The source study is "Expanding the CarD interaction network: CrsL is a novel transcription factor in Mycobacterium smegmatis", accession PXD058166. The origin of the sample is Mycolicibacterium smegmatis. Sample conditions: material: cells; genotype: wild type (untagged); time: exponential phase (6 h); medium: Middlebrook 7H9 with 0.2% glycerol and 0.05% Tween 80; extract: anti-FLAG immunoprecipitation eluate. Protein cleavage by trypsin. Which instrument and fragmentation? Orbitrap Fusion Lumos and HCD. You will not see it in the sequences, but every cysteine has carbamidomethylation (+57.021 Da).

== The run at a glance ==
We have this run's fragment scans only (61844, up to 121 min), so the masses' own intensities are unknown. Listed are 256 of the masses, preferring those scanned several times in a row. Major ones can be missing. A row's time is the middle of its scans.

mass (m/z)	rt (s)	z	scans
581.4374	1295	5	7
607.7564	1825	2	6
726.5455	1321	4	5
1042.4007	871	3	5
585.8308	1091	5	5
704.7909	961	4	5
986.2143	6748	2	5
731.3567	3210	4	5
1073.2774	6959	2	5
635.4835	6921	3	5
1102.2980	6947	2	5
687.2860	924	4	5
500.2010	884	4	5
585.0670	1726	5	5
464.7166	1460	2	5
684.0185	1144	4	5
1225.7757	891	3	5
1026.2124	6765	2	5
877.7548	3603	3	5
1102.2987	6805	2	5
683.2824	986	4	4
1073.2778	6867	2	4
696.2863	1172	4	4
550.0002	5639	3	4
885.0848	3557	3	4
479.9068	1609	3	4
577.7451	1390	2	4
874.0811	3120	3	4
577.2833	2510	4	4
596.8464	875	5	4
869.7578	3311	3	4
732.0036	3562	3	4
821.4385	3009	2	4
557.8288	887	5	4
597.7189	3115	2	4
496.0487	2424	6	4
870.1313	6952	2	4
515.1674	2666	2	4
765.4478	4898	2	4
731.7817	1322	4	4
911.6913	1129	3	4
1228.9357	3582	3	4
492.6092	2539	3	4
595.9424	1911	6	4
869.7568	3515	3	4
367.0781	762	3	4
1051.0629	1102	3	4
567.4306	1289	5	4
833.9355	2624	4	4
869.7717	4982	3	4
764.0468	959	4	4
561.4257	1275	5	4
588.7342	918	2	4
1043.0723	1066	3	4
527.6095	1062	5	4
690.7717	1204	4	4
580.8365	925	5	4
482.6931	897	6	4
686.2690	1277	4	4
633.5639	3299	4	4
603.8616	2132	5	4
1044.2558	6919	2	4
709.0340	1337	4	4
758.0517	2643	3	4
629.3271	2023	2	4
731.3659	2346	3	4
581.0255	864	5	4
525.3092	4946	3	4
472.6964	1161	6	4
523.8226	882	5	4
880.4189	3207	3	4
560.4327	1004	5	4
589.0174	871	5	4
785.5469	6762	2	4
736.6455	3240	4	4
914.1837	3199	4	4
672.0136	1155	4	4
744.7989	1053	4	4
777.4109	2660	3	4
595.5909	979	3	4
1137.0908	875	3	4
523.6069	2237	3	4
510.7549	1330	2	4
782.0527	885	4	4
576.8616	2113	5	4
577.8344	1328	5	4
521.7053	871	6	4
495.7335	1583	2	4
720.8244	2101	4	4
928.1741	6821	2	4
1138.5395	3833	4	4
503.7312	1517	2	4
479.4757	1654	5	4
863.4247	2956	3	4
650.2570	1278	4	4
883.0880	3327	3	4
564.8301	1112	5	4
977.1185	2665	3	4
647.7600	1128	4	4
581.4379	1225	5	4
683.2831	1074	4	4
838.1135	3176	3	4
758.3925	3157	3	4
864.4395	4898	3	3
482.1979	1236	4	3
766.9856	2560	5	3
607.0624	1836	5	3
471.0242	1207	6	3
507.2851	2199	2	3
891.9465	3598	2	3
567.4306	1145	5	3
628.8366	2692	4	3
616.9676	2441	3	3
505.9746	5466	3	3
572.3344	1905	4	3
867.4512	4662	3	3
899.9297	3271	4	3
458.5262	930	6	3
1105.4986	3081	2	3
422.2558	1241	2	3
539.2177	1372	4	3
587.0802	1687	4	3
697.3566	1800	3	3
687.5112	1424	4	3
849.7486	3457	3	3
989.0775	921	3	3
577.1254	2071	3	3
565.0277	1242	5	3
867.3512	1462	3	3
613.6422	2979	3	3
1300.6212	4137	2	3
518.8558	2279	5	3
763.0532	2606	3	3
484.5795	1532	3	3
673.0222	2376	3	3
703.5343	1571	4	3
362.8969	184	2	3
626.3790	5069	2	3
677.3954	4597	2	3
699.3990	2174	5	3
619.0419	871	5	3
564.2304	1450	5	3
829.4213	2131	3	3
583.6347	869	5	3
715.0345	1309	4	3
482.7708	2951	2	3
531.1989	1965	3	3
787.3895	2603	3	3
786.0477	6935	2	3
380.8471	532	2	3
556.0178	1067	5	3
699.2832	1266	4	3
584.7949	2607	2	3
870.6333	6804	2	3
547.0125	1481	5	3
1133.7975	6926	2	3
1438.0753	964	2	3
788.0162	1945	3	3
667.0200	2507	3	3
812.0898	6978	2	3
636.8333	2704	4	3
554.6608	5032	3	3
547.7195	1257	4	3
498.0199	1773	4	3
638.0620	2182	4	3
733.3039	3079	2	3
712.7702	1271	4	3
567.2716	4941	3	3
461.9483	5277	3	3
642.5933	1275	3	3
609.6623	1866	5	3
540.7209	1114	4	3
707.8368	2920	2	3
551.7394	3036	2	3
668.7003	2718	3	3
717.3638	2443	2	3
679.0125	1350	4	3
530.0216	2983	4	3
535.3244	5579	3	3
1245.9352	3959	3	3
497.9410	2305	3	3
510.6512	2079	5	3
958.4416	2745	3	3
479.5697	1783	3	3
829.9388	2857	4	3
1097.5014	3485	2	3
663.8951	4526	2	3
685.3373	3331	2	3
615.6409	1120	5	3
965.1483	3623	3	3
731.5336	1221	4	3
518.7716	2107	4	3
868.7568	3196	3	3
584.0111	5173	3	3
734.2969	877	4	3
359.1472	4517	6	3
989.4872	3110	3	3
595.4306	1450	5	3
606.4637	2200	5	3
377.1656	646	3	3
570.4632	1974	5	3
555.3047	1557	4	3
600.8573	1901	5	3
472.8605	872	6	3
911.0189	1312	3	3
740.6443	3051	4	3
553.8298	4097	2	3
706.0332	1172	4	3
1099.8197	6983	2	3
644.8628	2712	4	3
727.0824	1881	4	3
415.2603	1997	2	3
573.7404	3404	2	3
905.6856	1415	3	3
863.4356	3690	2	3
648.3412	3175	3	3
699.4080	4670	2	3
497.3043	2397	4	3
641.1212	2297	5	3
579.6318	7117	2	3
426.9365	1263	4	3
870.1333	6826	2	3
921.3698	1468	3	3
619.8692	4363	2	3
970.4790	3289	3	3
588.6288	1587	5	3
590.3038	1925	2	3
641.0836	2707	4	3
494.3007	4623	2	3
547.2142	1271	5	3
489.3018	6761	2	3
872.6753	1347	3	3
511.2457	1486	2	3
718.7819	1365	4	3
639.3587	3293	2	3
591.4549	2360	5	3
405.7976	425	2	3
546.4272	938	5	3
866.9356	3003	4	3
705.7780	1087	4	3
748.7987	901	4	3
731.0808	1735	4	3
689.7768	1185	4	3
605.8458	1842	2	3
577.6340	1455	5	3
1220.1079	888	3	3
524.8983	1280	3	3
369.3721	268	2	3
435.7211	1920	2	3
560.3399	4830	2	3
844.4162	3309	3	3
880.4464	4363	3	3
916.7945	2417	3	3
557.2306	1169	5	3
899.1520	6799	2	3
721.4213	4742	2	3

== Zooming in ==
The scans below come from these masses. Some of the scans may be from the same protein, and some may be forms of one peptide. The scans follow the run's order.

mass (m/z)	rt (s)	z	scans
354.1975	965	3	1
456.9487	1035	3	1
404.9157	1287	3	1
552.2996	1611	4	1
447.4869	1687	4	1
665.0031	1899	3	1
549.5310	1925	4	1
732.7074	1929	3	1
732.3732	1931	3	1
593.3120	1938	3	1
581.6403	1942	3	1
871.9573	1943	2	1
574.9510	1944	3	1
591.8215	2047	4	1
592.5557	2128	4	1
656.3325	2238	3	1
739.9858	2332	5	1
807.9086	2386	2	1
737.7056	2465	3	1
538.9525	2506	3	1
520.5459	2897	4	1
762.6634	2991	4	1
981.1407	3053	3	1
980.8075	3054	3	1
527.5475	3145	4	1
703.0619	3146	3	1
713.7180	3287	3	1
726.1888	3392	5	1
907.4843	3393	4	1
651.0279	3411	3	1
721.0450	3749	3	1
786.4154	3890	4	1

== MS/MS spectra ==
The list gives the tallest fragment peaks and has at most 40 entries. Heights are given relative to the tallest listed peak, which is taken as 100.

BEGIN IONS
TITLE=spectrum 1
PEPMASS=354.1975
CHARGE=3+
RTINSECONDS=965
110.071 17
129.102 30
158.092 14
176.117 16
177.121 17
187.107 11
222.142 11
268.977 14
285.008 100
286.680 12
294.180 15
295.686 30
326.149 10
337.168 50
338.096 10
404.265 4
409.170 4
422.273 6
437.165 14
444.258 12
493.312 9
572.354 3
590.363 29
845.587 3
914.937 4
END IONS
Assigned peaks: y2 = 294.18, y3 = 422.27, y4 = 493.31, y5 = 590.36, y5++ = 295.69, y1-H2O = 129.10, y3-H2O = 404.27, a2 = 158.09, internal PAKF = 444.26
Assignment: NAADVPAKFK
Estimated confidence: 90%
Runners-up: none in contention
Source protein: DNA topoisomerase 1 (topA, A0R5D9)

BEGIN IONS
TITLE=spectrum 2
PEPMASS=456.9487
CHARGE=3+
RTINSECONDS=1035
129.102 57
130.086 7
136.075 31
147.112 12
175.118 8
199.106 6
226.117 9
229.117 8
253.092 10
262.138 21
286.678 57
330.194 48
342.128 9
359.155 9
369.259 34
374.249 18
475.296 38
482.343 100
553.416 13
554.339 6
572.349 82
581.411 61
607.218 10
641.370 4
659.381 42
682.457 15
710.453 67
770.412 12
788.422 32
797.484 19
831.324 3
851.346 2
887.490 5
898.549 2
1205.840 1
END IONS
Assigned peaks: y1 = 175.12, y3 = 374.25, y4 = 475.30, y5 = 572.35, y5++ = 286.68, y6 = 659.38, y6++ = 330.19, y7 = 788.42, y8 = 887.49, b3 = 369.26, b4 = 482.34, b5 = 581.41, b6 = 710.45, b7 = 797.48, y5-H2O = 554.34, y6-H2O = 641.37, y7-H2O = 770.41, a5 = 553.42, a6 = 682.46, internal PT = 199.11, internal VE = 229.12
Assignment: RLVIVESPTKAR
Estimated confidence: 99%
Runners-up: none in contention
Source protein: DNA topoisomerase 1 (topA, A0R5D9)

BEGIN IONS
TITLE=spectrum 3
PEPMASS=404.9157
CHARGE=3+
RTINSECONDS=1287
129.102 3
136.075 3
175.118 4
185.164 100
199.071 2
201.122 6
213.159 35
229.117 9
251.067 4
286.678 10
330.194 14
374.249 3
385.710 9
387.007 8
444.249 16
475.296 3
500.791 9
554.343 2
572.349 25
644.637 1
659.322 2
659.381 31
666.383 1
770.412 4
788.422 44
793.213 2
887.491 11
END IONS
Compared with scan 2, this peptide measures about 156.10 Da lighter. The peaks in common include scan 2's y3, y4, y5, y5++, y6, y6++, y7 and y8. Shifted by that mass: scan 2's b3 to 213.16 (b2 here).
Assigned peaks: y1 = 175.12, y3 = 374.25, y4 = 475.30, y5 = 572.35, y5++ = 286.68, y6 = 659.38, y6++ = 330.19, y7 = 788.42, y8 = 887.49, y8++ = 444.25, y9++ = 500.79, b2 = 213.16, y5-H2O = 554.34, y7-H2O = 770.41, y7-H2O++ = 385.71, a2 = 185.16, internal VE-CO = 201.12, internal VE = 229.12
Assignment: LVIVESPTKAR
Estimated confidence: 99%
Runners-up: none in contention
Source protein: DNA topoisomerase 1 (topA, A0R5D9)

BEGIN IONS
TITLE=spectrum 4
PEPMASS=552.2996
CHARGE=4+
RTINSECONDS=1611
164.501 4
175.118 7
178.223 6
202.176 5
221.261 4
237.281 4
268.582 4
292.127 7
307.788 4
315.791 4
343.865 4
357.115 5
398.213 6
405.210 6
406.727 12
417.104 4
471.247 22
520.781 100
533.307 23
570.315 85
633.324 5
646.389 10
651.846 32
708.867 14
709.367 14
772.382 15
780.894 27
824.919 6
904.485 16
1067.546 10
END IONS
Assigned peaks: y1 = 175.12, y7++ = 406.73, y8++ = 471.25, y9++ = 520.78, y10++ = 570.32, y11++ = 651.85, y12++ = 708.87, y14++ = 780.89, b5 = 533.31, b6 = 646.39, b9 = 904.49, b10 = 1067.55, y7-NH3++ = 398.21, y14-NH3++ = 772.38, internal AGY = 292.13, internal IAGY = 405.21, y12++ isotope = 709.37
Assignment: KIAGYLGSNYVVESSRGHIR
Estimated confidence: 90%
Runners-up: none in contention
Source protein: DNA topoisomerase 1 (topA, A0R5D9)

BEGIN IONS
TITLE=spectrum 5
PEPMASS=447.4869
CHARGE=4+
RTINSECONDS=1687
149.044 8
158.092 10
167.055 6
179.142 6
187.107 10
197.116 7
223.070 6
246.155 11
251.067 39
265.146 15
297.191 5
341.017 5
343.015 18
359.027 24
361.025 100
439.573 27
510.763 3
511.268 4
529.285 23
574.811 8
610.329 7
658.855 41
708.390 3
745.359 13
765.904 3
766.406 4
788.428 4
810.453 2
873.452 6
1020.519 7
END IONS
Assigned peaks: y2 = 246.16, y4 = 529.29, y4++ = 265.15, y6 = 745.36, y7 = 873.45, y8 = 1020.52, y8++ = 510.76, y9++ = 574.81, y10++ = 610.33, y11++ = 658.86, y11+++ = 439.57, y12++ = 708.39, y13++ = 765.90, a2 = 158.09, internal PAK = 297.19, y13++ isotope = 766.41
Assignment: NAADVPAKFKSEPWAR
Estimated confidence: 99%
Runners-up: none in contention
Source protein: DNA topoisomerase 1 (topA, A0R5D9)

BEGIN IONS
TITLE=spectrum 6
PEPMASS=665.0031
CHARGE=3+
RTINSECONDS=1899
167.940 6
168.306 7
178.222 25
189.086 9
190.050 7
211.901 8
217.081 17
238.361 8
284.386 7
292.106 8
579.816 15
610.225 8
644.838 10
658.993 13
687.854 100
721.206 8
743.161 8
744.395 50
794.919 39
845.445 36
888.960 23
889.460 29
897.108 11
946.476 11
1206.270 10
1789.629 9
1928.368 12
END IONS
Assigned peaks: y11++ = 579.82, y13++ = 687.85, y14++ = 744.40, y15++ = 794.92, y16++ = 845.45, y17++ = 888.96, y18++ = 946.48, b2 = 217.08, a2 = 189.09, p-H2O+++ = 658.99, y17++ isotope = 889.46
Assignment: TDSTTLSESAINAARTQAR
Estimated confidence: 90%
Runners-up: none in contention
Source protein: DNA topoisomerase 1 (topA, A0R5D9)

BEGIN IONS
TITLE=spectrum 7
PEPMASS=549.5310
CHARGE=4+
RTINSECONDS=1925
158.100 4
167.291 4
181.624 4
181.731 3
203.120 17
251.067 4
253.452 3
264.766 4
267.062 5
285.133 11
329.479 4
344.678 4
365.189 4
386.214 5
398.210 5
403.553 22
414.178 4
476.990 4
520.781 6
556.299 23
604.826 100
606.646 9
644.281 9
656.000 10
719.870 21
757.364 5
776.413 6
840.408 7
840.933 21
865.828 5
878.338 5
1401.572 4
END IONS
Assigned peaks: y3 = 386.21, y9++ = 520.78, y10++ = 556.30, y11++ = 604.83, y11+++ = 403.55, y13++ = 719.87, y14++ = 776.41, y16+++ = 606.65, b5 = 644.28, b6 = 757.36, b15++ = 840.93, y5-NH3++ = 285.13, b7-H2O = 840.41, a2 = 203.12, internal FHE = 414.18
Assignment: MVFHEITEPAIRNAAENPR
Estimated confidence: 90%
Runners-up: none in contention
Source protein: DNA topoisomerase 1 (topA, A0R5D9)

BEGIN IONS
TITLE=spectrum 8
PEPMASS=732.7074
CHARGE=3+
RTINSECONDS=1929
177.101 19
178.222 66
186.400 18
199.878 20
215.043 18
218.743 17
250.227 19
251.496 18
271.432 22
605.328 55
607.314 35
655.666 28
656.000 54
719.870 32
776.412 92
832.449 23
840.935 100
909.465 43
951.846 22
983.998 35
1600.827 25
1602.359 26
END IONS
Assigned peaks: y13++ = 719.87, y14++ = 776.41, y16++ = 909.47, y17+++ = 655.67, b15++ = 840.94, y17+++ isotope = 656.00
Assignment: MVFHEITEPAIRNAAENPR via the M+1 peak
Estimated confidence: 60%
Runners-up: none in contention
Source protein: DNA topoisomerase 1 (topA, A0R5D9), if the peptide is right

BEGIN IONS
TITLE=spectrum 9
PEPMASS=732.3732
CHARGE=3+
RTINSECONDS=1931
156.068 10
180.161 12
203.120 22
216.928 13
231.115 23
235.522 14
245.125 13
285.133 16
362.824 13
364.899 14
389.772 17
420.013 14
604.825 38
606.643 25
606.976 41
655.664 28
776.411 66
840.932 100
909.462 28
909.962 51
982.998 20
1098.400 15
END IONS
Same neutral mass as scan 7, in a different charge state and at about the same time. Shared peaks include scan 7's b15++, y11++, y14++ and y16+++.
Assigned peaks: y11++ = 604.83, y14++ = 776.41, y16++ = 909.46, y16+++ = 606.64, y17++ = 983.00, y17+++ = 655.66, b2 = 231.12, b15++ = 840.93, y5-NH3++ = 285.13, a2 = 203.12, y16+++ isotope = 606.98, y16++ isotope = 909.96
Assignment: MVFHEITEPAIRNAAENPR
Estimated confidence: 90%
Runners-up: none in contention
Source protein: DNA topoisomerase 1 (topA, A0R5D9)

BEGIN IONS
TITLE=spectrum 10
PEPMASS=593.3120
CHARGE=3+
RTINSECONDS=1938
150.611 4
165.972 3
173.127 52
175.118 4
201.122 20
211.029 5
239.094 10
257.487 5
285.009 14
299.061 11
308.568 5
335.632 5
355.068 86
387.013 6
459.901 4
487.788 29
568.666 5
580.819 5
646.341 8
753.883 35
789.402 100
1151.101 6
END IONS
Assigned peaks: y1 = 175.12, y9++ = 487.79, y11++ = 580.82, y12++ = 646.34, y14++ = 753.88, y15++ = 789.40, b2 = 201.12, a2 = 173.13
Assignment: TVASQMADARGTTLSLR
Estimated confidence: 90%
Runners-up: none in contention
Source protein: DNA topoisomerase 1 (topA, A0R5D9)

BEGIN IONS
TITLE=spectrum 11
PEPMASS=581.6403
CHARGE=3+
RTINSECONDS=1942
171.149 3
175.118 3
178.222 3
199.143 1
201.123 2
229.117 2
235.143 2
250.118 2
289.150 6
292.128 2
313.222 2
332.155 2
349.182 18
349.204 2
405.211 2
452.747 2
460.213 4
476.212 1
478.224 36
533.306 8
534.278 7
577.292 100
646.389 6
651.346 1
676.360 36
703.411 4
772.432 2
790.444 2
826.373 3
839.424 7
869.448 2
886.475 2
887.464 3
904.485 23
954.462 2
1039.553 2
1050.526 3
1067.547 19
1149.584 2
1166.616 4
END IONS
Against scan 4, the neutral mass is about 463.27 Da lighter. The peaks in common include scan 4's b5, b6, b9, b10 and y1. Shifted by that mass, divided by the ion's charge: that scan's y9++ to 289.15 (y5++ here).
Assigned peaks: y1 = 175.12, y3 = 349.18, y4 = 478.22, y5 = 577.29, y5++ = 289.15, y6 = 676.36, y7 = 839.42, b3 = 313.22, b5 = 533.31, b6 = 646.39, b7 = 703.41, b8 = 790.44, b9 = 904.49, b9++ = 452.75, b10 = 1067.55, b10++ = 534.28, b11 = 1166.62, y3-NH3 = 332.16, y4-H2O = 460.21, b8-H2O = 772.43, b9-H2O = 886.48, b9-NH3 = 887.46, b10-NH3 = 1050.53, b11-NH3 = 1149.58, a10 = 1039.55, internal VV-CO = 171.15, internal VV = 199.14, internal VE-CO = 201.12, internal VE = 229.12, internal AGY = 292.13, internal IAGY = 405.21
Assignment: KIAGYLGSNYVVESSR
Estimated confidence: 99%
Runners-up: none in contention
Source protein: DNA topoisomerase 1 (topA, A0R5D9)

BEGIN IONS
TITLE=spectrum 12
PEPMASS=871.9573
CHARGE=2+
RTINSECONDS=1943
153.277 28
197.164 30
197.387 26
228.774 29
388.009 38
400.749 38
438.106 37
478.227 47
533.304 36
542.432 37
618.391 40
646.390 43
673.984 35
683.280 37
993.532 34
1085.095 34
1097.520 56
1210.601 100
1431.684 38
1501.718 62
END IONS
Same neutral mass as scan 11, at another charge and at about the same time. Recurring here: scan 11's b5, b6 and y4.
Assigned peaks: y4 = 478.23, y10 = 1097.52, y11 = 1210.60, y14 = 1501.72, b5 = 533.30, b6 = 646.39, a6 = 618.39
Assignment: KIAGYLGSNYVVESSR
Estimated confidence: 90%
Runners-up: none in contention
Source protein: DNA topoisomerase 1 (topA, A0R5D9)

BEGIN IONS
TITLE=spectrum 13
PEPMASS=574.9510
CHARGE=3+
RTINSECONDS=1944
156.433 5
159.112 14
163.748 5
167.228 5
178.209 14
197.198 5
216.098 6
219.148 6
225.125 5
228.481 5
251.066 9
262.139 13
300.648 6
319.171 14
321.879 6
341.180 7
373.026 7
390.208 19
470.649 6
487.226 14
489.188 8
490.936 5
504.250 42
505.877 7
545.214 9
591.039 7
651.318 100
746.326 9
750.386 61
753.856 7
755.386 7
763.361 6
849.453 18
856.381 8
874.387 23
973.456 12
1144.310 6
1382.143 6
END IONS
Assigned peaks: y3 = 319.17, y4 = 390.21, y5 = 504.25, y6 = 651.32, y7 = 750.39, y8 = 849.45, b9 = 746.33, b10 = 874.39, b11 = 973.46, y5-NH3 = 487.23, b10-H2O = 856.38, internal GSA = 216.10
Assignment: IGGSASSGEQVVFNASGR
Estimated confidence: 90%
Runners-up: none in contention
Source protein: DNA topoisomerase 1 (topA, A0R5D9)

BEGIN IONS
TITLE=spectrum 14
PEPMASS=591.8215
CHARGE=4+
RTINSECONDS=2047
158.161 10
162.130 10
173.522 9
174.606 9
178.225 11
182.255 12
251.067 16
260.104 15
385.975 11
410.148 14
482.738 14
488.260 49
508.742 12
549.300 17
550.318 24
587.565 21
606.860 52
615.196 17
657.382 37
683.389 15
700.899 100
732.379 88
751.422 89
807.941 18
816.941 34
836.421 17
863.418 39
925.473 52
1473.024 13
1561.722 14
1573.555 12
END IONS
Assigned peaks: y9++ = 550.32, y10++ = 606.86, y11++ = 657.38, y12++ = 700.90, y13++ = 751.42, y14++ = 816.94, b4 = 488.26, b6 = 732.38, b7 = 863.42, b8++ = 482.74, y14-H2O++ = 807.94, p-NH3++++ = 587.57
Assignment: RPYAPFMTSTLQQEAARKLR
Estimated confidence: 90%
Runners-up: none in contention
Source protein: DNA topoisomerase 1 (topA, A0R5D9)

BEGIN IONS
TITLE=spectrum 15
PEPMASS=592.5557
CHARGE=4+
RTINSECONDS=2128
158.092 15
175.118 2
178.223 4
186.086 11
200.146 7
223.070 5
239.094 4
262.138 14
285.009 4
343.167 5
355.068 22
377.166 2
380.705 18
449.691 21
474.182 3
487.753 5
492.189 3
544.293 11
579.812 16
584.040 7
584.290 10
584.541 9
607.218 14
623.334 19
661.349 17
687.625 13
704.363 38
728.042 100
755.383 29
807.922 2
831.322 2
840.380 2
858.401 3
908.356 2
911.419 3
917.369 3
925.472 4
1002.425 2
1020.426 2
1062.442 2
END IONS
Assigned peaks: y1 = 175.12, y6++ = 380.71, y8++ = 487.75, y9++ = 544.29, y10++ = 579.81, y14++ = 807.92, y16+++ = 623.33, y17+++ = 661.35, y18+++ = 704.36, y19+++ = 728.04, b2 = 186.09, y7-NH3 = 858.40, a2 = 158.09
Assignment: NAAENPRDLDIALVDAQETRR
Estimated confidence: 99%
Runners-up: none in contention
Source protein: DNA topoisomerase 1 (topA, A0R5D9)

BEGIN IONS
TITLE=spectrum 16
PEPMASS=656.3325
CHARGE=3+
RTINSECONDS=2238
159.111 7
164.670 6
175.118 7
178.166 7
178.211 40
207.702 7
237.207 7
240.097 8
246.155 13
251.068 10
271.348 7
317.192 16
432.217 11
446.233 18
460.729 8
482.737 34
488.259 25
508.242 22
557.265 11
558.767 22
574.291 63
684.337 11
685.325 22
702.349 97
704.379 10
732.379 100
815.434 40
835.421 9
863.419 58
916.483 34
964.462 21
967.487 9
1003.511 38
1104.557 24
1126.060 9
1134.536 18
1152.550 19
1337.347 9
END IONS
Relative to scan 14, this peptide measures about 397.28 Da lighter. Shared peaks include that scan's b4, b6, b7 and b8++.
Assigned peaks: y1 = 175.12, y2 = 246.16, y3 = 317.19, y4 = 446.23, y5 = 574.29, y6 = 702.35, y7 = 815.43, y8 = 916.48, y9 = 1003.51, y10 = 1104.56, b4 = 488.26, b6 = 732.38, b7 = 863.42, b7++ = 432.22, b8 = 964.46, b8++ = 482.74, b10 = 1152.55, y5-NH3 = 557.27, y6-H2O = 684.34, y6-NH3 = 685.33, b10-H2O = 1134.54, a6 = 704.38, a7 = 835.42
Assignment: RPYAPFMTSTLQQEAAR
Estimated confidence: 99%
Runners-up: none in contention
Source protein: DNA topoisomerase 1 (topA, A0R5D9)

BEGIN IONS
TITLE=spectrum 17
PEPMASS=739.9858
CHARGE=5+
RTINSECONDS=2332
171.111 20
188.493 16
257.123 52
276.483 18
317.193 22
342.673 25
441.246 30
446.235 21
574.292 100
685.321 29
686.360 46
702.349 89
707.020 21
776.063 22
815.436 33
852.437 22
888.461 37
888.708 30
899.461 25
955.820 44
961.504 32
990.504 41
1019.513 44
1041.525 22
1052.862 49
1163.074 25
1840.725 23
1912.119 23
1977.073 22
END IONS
Relative to scan 16, this peptide measures about 1728.92 Da heavier. Recurring here: that scan's y3, y4, y5, y6 and y7.
Assigned peaks: y3 = 317.19, y4 = 446.24, y5 = 574.29, y6 = 702.35, y7 = 815.44, y27+++ = 1052.86, b3 = 257.12, b5 = 441.25, b28+++ = 1041.53, y6-NH3 = 685.32, y6-H2O++ = 342.67, y8-NH3 = 899.46, internal AV = 171.11
Assignment: GAQLAVTSVEQKPYTRRPYAPFMTSTLQQEAAR
Estimated confidence: 90%
Runners-up: none in contention
Source protein: DNA topoisomerase 1 (topA, A0R5D9)

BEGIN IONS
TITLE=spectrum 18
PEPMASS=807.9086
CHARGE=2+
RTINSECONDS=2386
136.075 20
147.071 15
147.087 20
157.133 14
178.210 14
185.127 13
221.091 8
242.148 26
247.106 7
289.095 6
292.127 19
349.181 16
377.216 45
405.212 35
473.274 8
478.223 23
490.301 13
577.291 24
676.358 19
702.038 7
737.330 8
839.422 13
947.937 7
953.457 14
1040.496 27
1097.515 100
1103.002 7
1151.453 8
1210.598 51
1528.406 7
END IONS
Against scan 11, the neutral mass is about 128.10 Da lighter. Shared peaks include that scan's y3, y4, y5, y6 and y7. Shifted by that mass: that scan's b3 to 185.13 (b2 here), b5 to 405.21 (b4 here).
Assigned peaks: y3 = 349.18, y4 = 478.22, y5 = 577.29, y6 = 676.36, y7 = 839.42, y8 = 953.46, y9 = 1040.50, y10 = 1097.52, y11 = 1210.60, b2 = 185.13, b3 = 242.15, b4 = 405.21, a2 = 157.13, a4 = 377.22, internal GY = 221.09, internal AGY = 292.13, imm(Y) = 136.08
Assignment: IAGYLGSNYVVESSR
Estimated confidence: 99%
Runners-up: none in contention
Source protein: DNA topoisomerase 1 (topA, A0R5D9)

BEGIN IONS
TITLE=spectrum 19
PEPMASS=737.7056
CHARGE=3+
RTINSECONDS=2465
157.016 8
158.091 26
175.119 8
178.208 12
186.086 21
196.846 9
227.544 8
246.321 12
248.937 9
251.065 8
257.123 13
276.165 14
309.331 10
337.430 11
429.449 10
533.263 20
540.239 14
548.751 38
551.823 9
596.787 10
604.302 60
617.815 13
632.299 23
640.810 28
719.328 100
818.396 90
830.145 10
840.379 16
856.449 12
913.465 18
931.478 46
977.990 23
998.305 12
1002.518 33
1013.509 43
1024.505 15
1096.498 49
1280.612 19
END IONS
Assigned peaks: y1 = 175.12, y2 = 276.17, y4 = 533.26, y5 = 604.30, y6 = 719.33, y7 = 818.40, y8 = 931.48, y9 = 1002.52, y15++ = 856.45, y16++ = 913.47, y17++ = 977.99, y18++ = 1013.51, b2 = 186.09, b3 = 257.12, b10 = 1096.50, b10++ = 548.75, b12 = 1280.61, b12++ = 640.81, b10-NH3++ = 540.24, b12-NH3++ = 632.30, a2 = 158.09
Assignment: NAAENPRDLDIALVDAQETR
Estimated confidence: 99%
Runners-up: none in contention
Source protein: DNA topoisomerase 1 (topA, A0R5D9)

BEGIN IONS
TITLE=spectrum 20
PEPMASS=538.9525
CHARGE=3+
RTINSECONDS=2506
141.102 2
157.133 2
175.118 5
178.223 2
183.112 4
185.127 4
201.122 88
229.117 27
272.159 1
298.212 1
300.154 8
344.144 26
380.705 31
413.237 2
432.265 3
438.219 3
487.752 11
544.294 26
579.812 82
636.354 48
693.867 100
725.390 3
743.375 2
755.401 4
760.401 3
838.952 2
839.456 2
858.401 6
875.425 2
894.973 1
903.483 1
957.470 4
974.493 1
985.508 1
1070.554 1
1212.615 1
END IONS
Relative to scan 15, the neutral mass is about 752.36 Da lighter. Shared peaks include that scan's y1, y6++, y8++, y9++ and y10++.
Assigned peaks: y1 = 175.12, y3 = 432.27, y6 = 760.40, y6++ = 380.71, y7 = 875.43, y7++ = 438.22, y8 = 974.49, y8++ = 487.75, y9++ = 544.29, y10++ = 579.81, y11++ = 636.35, y12++ = 693.87, b2 = 229.12, b3 = 344.14, y6-NH3 = 743.38, y7-NH3 = 858.40, y8-NH3 = 957.47, y9-NH3 = 1070.55, a2 = 201.12, internal IA-CO = 157.13, internal IA = 185.13, internal IAL = 298.21, internal DIA = 300.15, internal LDIA = 413.24
Assignment: DLDIALVDAQETRR
Estimated confidence: 99%
Runners-up: none in contention
Source protein: DNA topoisomerase 1 (topA, A0R5D9)

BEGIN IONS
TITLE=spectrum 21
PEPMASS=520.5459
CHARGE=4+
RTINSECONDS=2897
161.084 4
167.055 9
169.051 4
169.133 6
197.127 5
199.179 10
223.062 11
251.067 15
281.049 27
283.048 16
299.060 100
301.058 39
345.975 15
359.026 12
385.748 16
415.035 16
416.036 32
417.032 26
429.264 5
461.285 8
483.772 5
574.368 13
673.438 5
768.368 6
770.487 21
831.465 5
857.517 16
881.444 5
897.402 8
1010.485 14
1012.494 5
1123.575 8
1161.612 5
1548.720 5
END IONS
Assigned peaks: y3 = 461.29, y4 = 574.37, y5 = 673.44, y6 = 770.49, y6++ = 385.75, y7 = 857.52, y7++ = 429.26, b7 = 831.47, b9 = 1123.58, a2 = 199.18
Assignment: ILDRLYGYEVSPVLWKK
Estimated confidence: 90%
Runners-up: none in contention
Source protein: DNA topoisomerase 1 (topA, A0R5D9)

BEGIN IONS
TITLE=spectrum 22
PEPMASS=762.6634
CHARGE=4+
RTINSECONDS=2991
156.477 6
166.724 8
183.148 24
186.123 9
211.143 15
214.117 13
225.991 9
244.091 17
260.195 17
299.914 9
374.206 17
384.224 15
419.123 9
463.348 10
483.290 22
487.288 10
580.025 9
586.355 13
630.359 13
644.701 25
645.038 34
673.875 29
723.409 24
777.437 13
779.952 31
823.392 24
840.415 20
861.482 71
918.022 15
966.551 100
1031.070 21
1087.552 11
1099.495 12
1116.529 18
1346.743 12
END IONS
Assigned peaks: y2 = 260.20, y7 = 777.44, y11++ = 630.36, y12 = 1346.74, y12++ = 673.88, y13++ = 723.41, y14++ = 779.95, y15++ = 861.48, y16++ = 918.02, y17++ = 966.55, y17+++ = 644.70, y18++ = 1031.07, b4 = 384.22, b5 = 483.29, b8 = 840.42, b10 = 1116.53, b8-NH3 = 823.39, b10-NH3 = 1099.50, internal PL-CO = 183.15, internal VN-CO = 186.12, internal PL = 211.14, internal VN = 214.12, internal DQ = 244.09, internal PLY = 374.21, internal PLYI = 487.29, internal PLYIV = 586.36, y17+++ isotope = 645.04
Assignment: LGVNVDQNFEPLYIVSPEKKSTVTELK
Estimated confidence: 99%
Runners-up: none in contention
Source protein: DNA topoisomerase 1 (topA, A0R5D9)

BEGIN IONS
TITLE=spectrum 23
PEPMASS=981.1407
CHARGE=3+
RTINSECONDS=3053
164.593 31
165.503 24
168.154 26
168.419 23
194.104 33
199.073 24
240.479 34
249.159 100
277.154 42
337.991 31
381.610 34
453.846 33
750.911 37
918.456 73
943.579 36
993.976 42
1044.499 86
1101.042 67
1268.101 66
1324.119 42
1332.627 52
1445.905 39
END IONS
Assigned peaks: y9 = 918.46, y18++ = 993.98, y19++ = 1044.50, y20++ = 1101.04, y23++ = 1268.10, y24++ = 1332.63, b2 = 277.15, y24-NH3++ = 1324.12, a2 = 249.16
Assignment: LYENGYITYMRTDSTTLSESAINAAR via the M+1 peak
Estimated confidence: 60%
Runners-up: none in contention
Source protein: DNA topoisomerase 1 (topA, A0R5D9), if the peptide is right

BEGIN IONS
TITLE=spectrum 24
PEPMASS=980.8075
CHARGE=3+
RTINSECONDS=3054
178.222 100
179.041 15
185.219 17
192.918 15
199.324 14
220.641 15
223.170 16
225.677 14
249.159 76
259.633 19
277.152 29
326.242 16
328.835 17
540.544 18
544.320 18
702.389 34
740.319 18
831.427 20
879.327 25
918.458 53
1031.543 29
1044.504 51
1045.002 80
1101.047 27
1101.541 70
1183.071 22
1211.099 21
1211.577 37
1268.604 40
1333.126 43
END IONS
Assigned peaks: y5 = 544.32, y7 = 702.39, y8 = 831.43, y9 = 918.46, y10 = 1031.54, y19++ = 1044.50, y20++ = 1101.05, y22++ = 1211.10, b2 = 277.15, b6 = 740.32, a2 = 249.16, y19++ isotope = 1045.00
Assignment: LYENGYITYMRTDSTTLSESAINAAR
Estimated confidence: 90%
Runners-up: none in contention
Source protein: DNA topoisomerase 1 (topA, A0R5D9)

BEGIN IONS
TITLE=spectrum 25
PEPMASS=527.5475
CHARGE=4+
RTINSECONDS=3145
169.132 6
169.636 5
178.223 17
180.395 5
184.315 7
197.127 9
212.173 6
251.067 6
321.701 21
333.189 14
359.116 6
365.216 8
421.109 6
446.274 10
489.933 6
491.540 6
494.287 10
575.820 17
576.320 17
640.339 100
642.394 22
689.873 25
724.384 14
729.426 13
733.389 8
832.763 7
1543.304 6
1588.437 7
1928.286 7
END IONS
Assigned peaks: y2 = 333.19, y3 = 446.27, y5 = 642.39, y5++ = 321.70, y6 = 729.43, y6++ = 365.22, b8++ = 494.29, b9++ = 575.82, b10++ = 640.34, b11++ = 689.87, b12++ = 733.39, b12-H2O++ = 724.38, internal PV-CO = 169.13, internal PV = 197.13, b9++ isotope = 576.32
Assignment: RILDRLYGYEVSPVLWK
Estimated confidence: 90%
Runners-up: none in contention
Source protein: DNA topoisomerase 1 (topA, A0R5D9)

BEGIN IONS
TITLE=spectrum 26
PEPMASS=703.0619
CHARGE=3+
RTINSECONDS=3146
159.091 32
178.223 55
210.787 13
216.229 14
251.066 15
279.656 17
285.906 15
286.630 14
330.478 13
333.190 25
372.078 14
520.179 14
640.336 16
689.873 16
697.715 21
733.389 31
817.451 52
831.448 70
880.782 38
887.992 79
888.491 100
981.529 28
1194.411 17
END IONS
Same neutral mass as scan 25, in a different charge state and at about the same time. Recurring here: scan 25's b10++, b11++, b12++ and y2.
Assigned peaks: y2 = 333.19, b10++ = 640.34, b11++ = 689.87, b12++ = 733.39, b14++ = 831.45, b15++ = 887.99, imm(W) = 159.09, b15++ isotope = 888.49
Assignment: RILDRLYGYEVSPVLWK
Estimated confidence: 90%
Runners-up: none in contention
Source protein: DNA topoisomerase 1 (topA, A0R5D9)

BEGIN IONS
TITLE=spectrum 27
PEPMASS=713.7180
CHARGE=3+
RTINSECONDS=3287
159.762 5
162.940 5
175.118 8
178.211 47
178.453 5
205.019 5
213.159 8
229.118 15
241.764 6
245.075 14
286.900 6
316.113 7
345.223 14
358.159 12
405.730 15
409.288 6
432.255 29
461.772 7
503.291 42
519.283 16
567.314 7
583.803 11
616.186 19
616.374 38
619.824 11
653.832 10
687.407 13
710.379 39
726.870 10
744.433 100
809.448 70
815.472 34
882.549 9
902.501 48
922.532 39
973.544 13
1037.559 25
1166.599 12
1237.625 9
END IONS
Assigned peaks: y1 = 175.12, y3 = 345.22, y4 = 432.26, y5 = 503.29, y6 = 616.37, y7 = 687.41, y8 = 744.43, y9 = 815.47, y10 = 902.50, y11 = 973.54, b6 = 710.38, b7 = 809.45, b8 = 922.53, b8++ = 461.77, b9 = 1037.56, b9++ = 519.28, b10 = 1166.60, b10++ = 583.80, b14++ = 726.87, b12-H2O++ = 653.83, internal VL = 213.16, internal EV = 229.12, internal DE = 245.08, internal DEA = 316.11, internal LDE = 358.16
Assignment: RPDEVLVLDEASAGALASGLR
Estimated confidence: 99%
Runners-up: none in contention
Source protein: DNA topoisomerase 1 (topA, A0R5D9)

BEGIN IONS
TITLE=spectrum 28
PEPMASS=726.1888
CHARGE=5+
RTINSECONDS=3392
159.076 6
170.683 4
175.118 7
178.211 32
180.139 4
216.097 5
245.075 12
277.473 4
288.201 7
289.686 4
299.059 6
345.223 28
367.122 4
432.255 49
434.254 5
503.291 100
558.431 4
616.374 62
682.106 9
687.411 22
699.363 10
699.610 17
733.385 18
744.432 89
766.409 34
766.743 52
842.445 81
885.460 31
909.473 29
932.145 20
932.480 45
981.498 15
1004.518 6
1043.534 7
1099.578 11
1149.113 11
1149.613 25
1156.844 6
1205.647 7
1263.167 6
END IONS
Relative to scan 27, the neutral mass is about 1487.78 Da heavier. Recurring here: scan 27's y1, y3, y4, y5, y6, y7 and y8. Moved by the same mass, divided by the ion's charge: that scan's b8++ to 1205.65 (b22++ here), b9++ to 1263.17 (b23++ here).
Assigned peaks: y1 = 175.12, y2 = 288.20, y3 = 345.22, y4 = 432.26, y5 = 503.29, y6 = 616.37, y7 = 687.41, y8 = 744.43, b20++ = 1099.58, b20+++ = 733.39, b21++ = 1149.11, b21+++ = 766.41, b22++ = 1205.65, b23++ = 1263.17, b23+++ = 842.45, b24+++ = 885.46, b29+++ = 1004.52, internal TG = 159.08, internal SAG = 216.10, internal DE = 245.08, b21+++ isotope = 766.74, b21++ isotope = 1149.61
Assignment: VATGRDFDSLGQLKRPDEVLVLDEASAGALASGLR
Estimated confidence: 90%
Runners-up: none in contention
Source protein: DNA topoisomerase 1 (topA, A0R5D9)

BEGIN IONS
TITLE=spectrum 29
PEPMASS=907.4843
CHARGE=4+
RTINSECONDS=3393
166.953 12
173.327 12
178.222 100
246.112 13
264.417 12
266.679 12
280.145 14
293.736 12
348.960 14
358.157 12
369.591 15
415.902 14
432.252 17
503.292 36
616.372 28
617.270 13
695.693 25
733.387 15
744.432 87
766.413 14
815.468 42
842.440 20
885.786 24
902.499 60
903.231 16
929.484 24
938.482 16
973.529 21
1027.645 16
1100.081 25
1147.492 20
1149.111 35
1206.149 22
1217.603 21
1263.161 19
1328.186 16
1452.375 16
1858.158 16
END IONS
The same neutral mass as scan 28, at another charge and at about the same time. Shared peaks include that scan's b21++, b21+++, b23++, b23+++, y4, y5, y6 and y8.
Assigned peaks: y4 = 432.25, y5 = 503.29, y6 = 616.37, y8 = 744.43, y9 = 815.47, y10 = 902.50, y11 = 973.53, y13 = 1217.60, b19+++ = 695.69, b20+++ = 733.39, b21++ = 1149.11, b21+++ = 766.41, b23++ = 1263.16, b23+++ = 842.44, p-NH3++++ = 903.23, internal LDE = 358.16
Assignment: VATGRDFDSLGQLKRPDEVLVLDEASAGALASGLR
Estimated confidence: 90%
Runners-up: none in contention
Source protein: DNA topoisomerase 1 (topA, A0R5D9)

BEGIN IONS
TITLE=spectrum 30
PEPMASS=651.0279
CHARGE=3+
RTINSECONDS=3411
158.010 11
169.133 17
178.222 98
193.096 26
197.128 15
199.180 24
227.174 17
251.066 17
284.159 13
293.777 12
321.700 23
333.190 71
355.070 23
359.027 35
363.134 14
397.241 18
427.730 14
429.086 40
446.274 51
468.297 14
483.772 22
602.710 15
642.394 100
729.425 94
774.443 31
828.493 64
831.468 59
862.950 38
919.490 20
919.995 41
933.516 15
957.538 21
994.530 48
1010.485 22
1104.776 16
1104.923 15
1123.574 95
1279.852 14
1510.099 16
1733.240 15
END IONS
Compared with scan 21, this peptide measures about 128.09 Da lighter. Shared peaks include that scan's b7 and b9. Moved by the same mass, divided by the ion's charge: that scan's y3 to 333.19 (y2 here), y4 to 446.27 (y3 here), y6 to 642.39 (y5 here), y6++ to 321.70 (y5++ here), y7 to 729.43 (y6 here).
Assigned peaks: y2 = 333.19, y3 = 446.27, y5 = 642.39, y5++ = 321.70, y6 = 729.43, y7 = 828.49, y8 = 957.54, y14++ = 862.95, y15++ = 919.49, b2 = 227.17, b6 = 774.44, b7 = 831.47, b8 = 994.53, b9 = 1123.57, a2 = 199.18, internal PV-CO = 169.13, internal PV = 197.13, internal VSP = 284.16, internal SPVL = 397.24, y15++ isotope = 920.00
Assignment: ILDRLYGYEVSPVLWK
Estimated confidence: 99%
Runners-up: none in contention
Source protein: DNA topoisomerase 1 (topA, A0R5D9)

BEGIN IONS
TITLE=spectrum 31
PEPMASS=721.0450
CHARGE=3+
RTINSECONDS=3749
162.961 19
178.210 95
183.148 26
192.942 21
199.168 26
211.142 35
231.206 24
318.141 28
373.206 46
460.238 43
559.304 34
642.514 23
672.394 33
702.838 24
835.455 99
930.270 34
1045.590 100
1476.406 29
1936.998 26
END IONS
Assigned peaks: y3 = 373.21, y4 = 460.24, y5 = 559.30, y6 = 672.39, y7 = 835.46, y9 = 1045.59, internal PL-CO = 183.15, internal PL = 211.14
Assignment: LGVNVDQNFEPLYIVSPEK
Estimated confidence: 90%
Runners-up: none in contention
Source protein: DNA topoisomerase 1 (topA, A0R5D9)

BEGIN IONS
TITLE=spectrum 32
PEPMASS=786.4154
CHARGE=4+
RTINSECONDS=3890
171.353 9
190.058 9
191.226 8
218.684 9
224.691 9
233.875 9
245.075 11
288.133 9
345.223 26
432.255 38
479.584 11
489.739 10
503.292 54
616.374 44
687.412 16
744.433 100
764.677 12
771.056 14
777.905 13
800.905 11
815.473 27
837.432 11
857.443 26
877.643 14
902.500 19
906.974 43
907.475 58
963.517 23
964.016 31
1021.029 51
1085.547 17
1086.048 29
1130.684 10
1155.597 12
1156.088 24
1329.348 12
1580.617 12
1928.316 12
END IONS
Relative to scan 28, this peptide measures about 484.28 Da lighter. Recurring here: that scan's y3, y4, y5, y6, y7 and y8. Moved by the same mass, divided by the ion's charge: that scan's b20++ to 857.44 (b15++ here), b21++ to 906.97 (b16++ here), b22++ to 963.52 (b17++ here), b23++ to 1021.03 (b18++ here).
Assigned peaks: y3 = 345.22, y4 = 432.26, y5 = 503.29, y6 = 616.37, y7 = 687.41, y8 = 744.43, y9 = 815.47, y10 = 902.50, b14++ = 800.91, b15++ = 857.44, b16++ = 906.97, b17++ = 963.52, b18++ = 1021.03, b19++ = 1085.55, internal DE = 245.08, b16++ isotope = 907.48, b17++ isotope = 964.02, b19++ isotope = 1086.05
Assignment: DFDSLGQLKRPDEVLVLDEASAGALASGLR
Estimated confidence: 90%
Runners-up: none in contention
Source protein: DNA topoisomerase 1 (topA, A0R5D9)

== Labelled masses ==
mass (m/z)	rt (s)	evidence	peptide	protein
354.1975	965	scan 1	NAADVPAKFK	topA
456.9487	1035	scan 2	RLVIVESPTKAR	topA
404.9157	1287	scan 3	LVIVESPTKAR	topA
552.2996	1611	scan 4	KIAGYLGSNYVVESSRGHIR	topA
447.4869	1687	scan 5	NAADVPAKFKSEPWAR	topA
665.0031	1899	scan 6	TDSTTLSESAINAARTQAR	topA
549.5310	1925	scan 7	MVFHEITEPAIRNAAENPR	topA
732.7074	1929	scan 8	MVFHEITEPAIRNAAENPR via the M+1 peak (uncertain)	topA, if the peptide is right
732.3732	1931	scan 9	MVFHEITEPAIRNAAENPR	topA
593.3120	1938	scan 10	TVASQMADARGTTLSLR	topA
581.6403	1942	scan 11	KIAGYLGSNYVVESSR	topA
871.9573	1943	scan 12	KIAGYLGSNYVVESSR	topA
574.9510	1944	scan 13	IGGSASSGEQVVFNASGR	topA
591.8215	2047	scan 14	RPYAPFMTSTLQQEAARKLR	topA
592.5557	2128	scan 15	NAAENPRDLDIALVDAQETRR	topA
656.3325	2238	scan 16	RPYAPFMTSTLQQEAAR	topA
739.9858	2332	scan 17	GAQLAVTSVEQKPYTRRPYAPFMTSTLQQEAAR	topA
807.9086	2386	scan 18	IAGYLGSNYVVESSR	topA
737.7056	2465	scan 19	NAAENPRDLDIALVDAQETR	topA
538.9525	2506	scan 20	DLDIALVDAQETRR	topA
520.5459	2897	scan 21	ILDRLYGYEVSPVLWKK	topA
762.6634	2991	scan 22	LGVNVDQNFEPLYIVSPEKKSTVTELK	topA
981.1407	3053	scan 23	LYENGYITYMRTDSTTLSESAINAAR via the M+1 peak (uncertain)	topA, if the peptide is right
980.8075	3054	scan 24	LYENGYITYMRTDSTTLSESAINAAR	topA
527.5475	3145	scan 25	RILDRLYGYEVSPVLWK	topA
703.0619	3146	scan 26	RILDRLYGYEVSPVLWK	topA
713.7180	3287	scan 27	RPDEVLVLDEASAGALASGLR	topA
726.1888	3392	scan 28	VATGRDFDSLGQLKRPDEVLVLDEASAGALASGLR	topA
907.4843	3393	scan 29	VATGRDFDSLGQLKRPDEVLVLDEASAGALASGLR	topA
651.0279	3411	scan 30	ILDRLYGYEVSPVLWK	topA
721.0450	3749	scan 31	LGVNVDQNFEPLYIVSPEK	topA
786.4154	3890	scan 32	DFDSLGQLKRPDEVLVLDEASAGALASGLR	topA

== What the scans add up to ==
- Scans 1, 2, 3, 4, 5, 6, 7, 9, 10, 11, 12, 13, 14, 15, 16, 17, 18, 19, 20, 21, 22, 24, 25, 26, 27, 28, 29, 30, 31 and 32: 26 peptides of DNA topoisomerase 1 (topA, A0R5D9). These scans cover residues 16-47, 52-94, 133-182, 248-318, 331-360 and 421-455 of its 936 residues. Scans 8 and 23 may belong here too.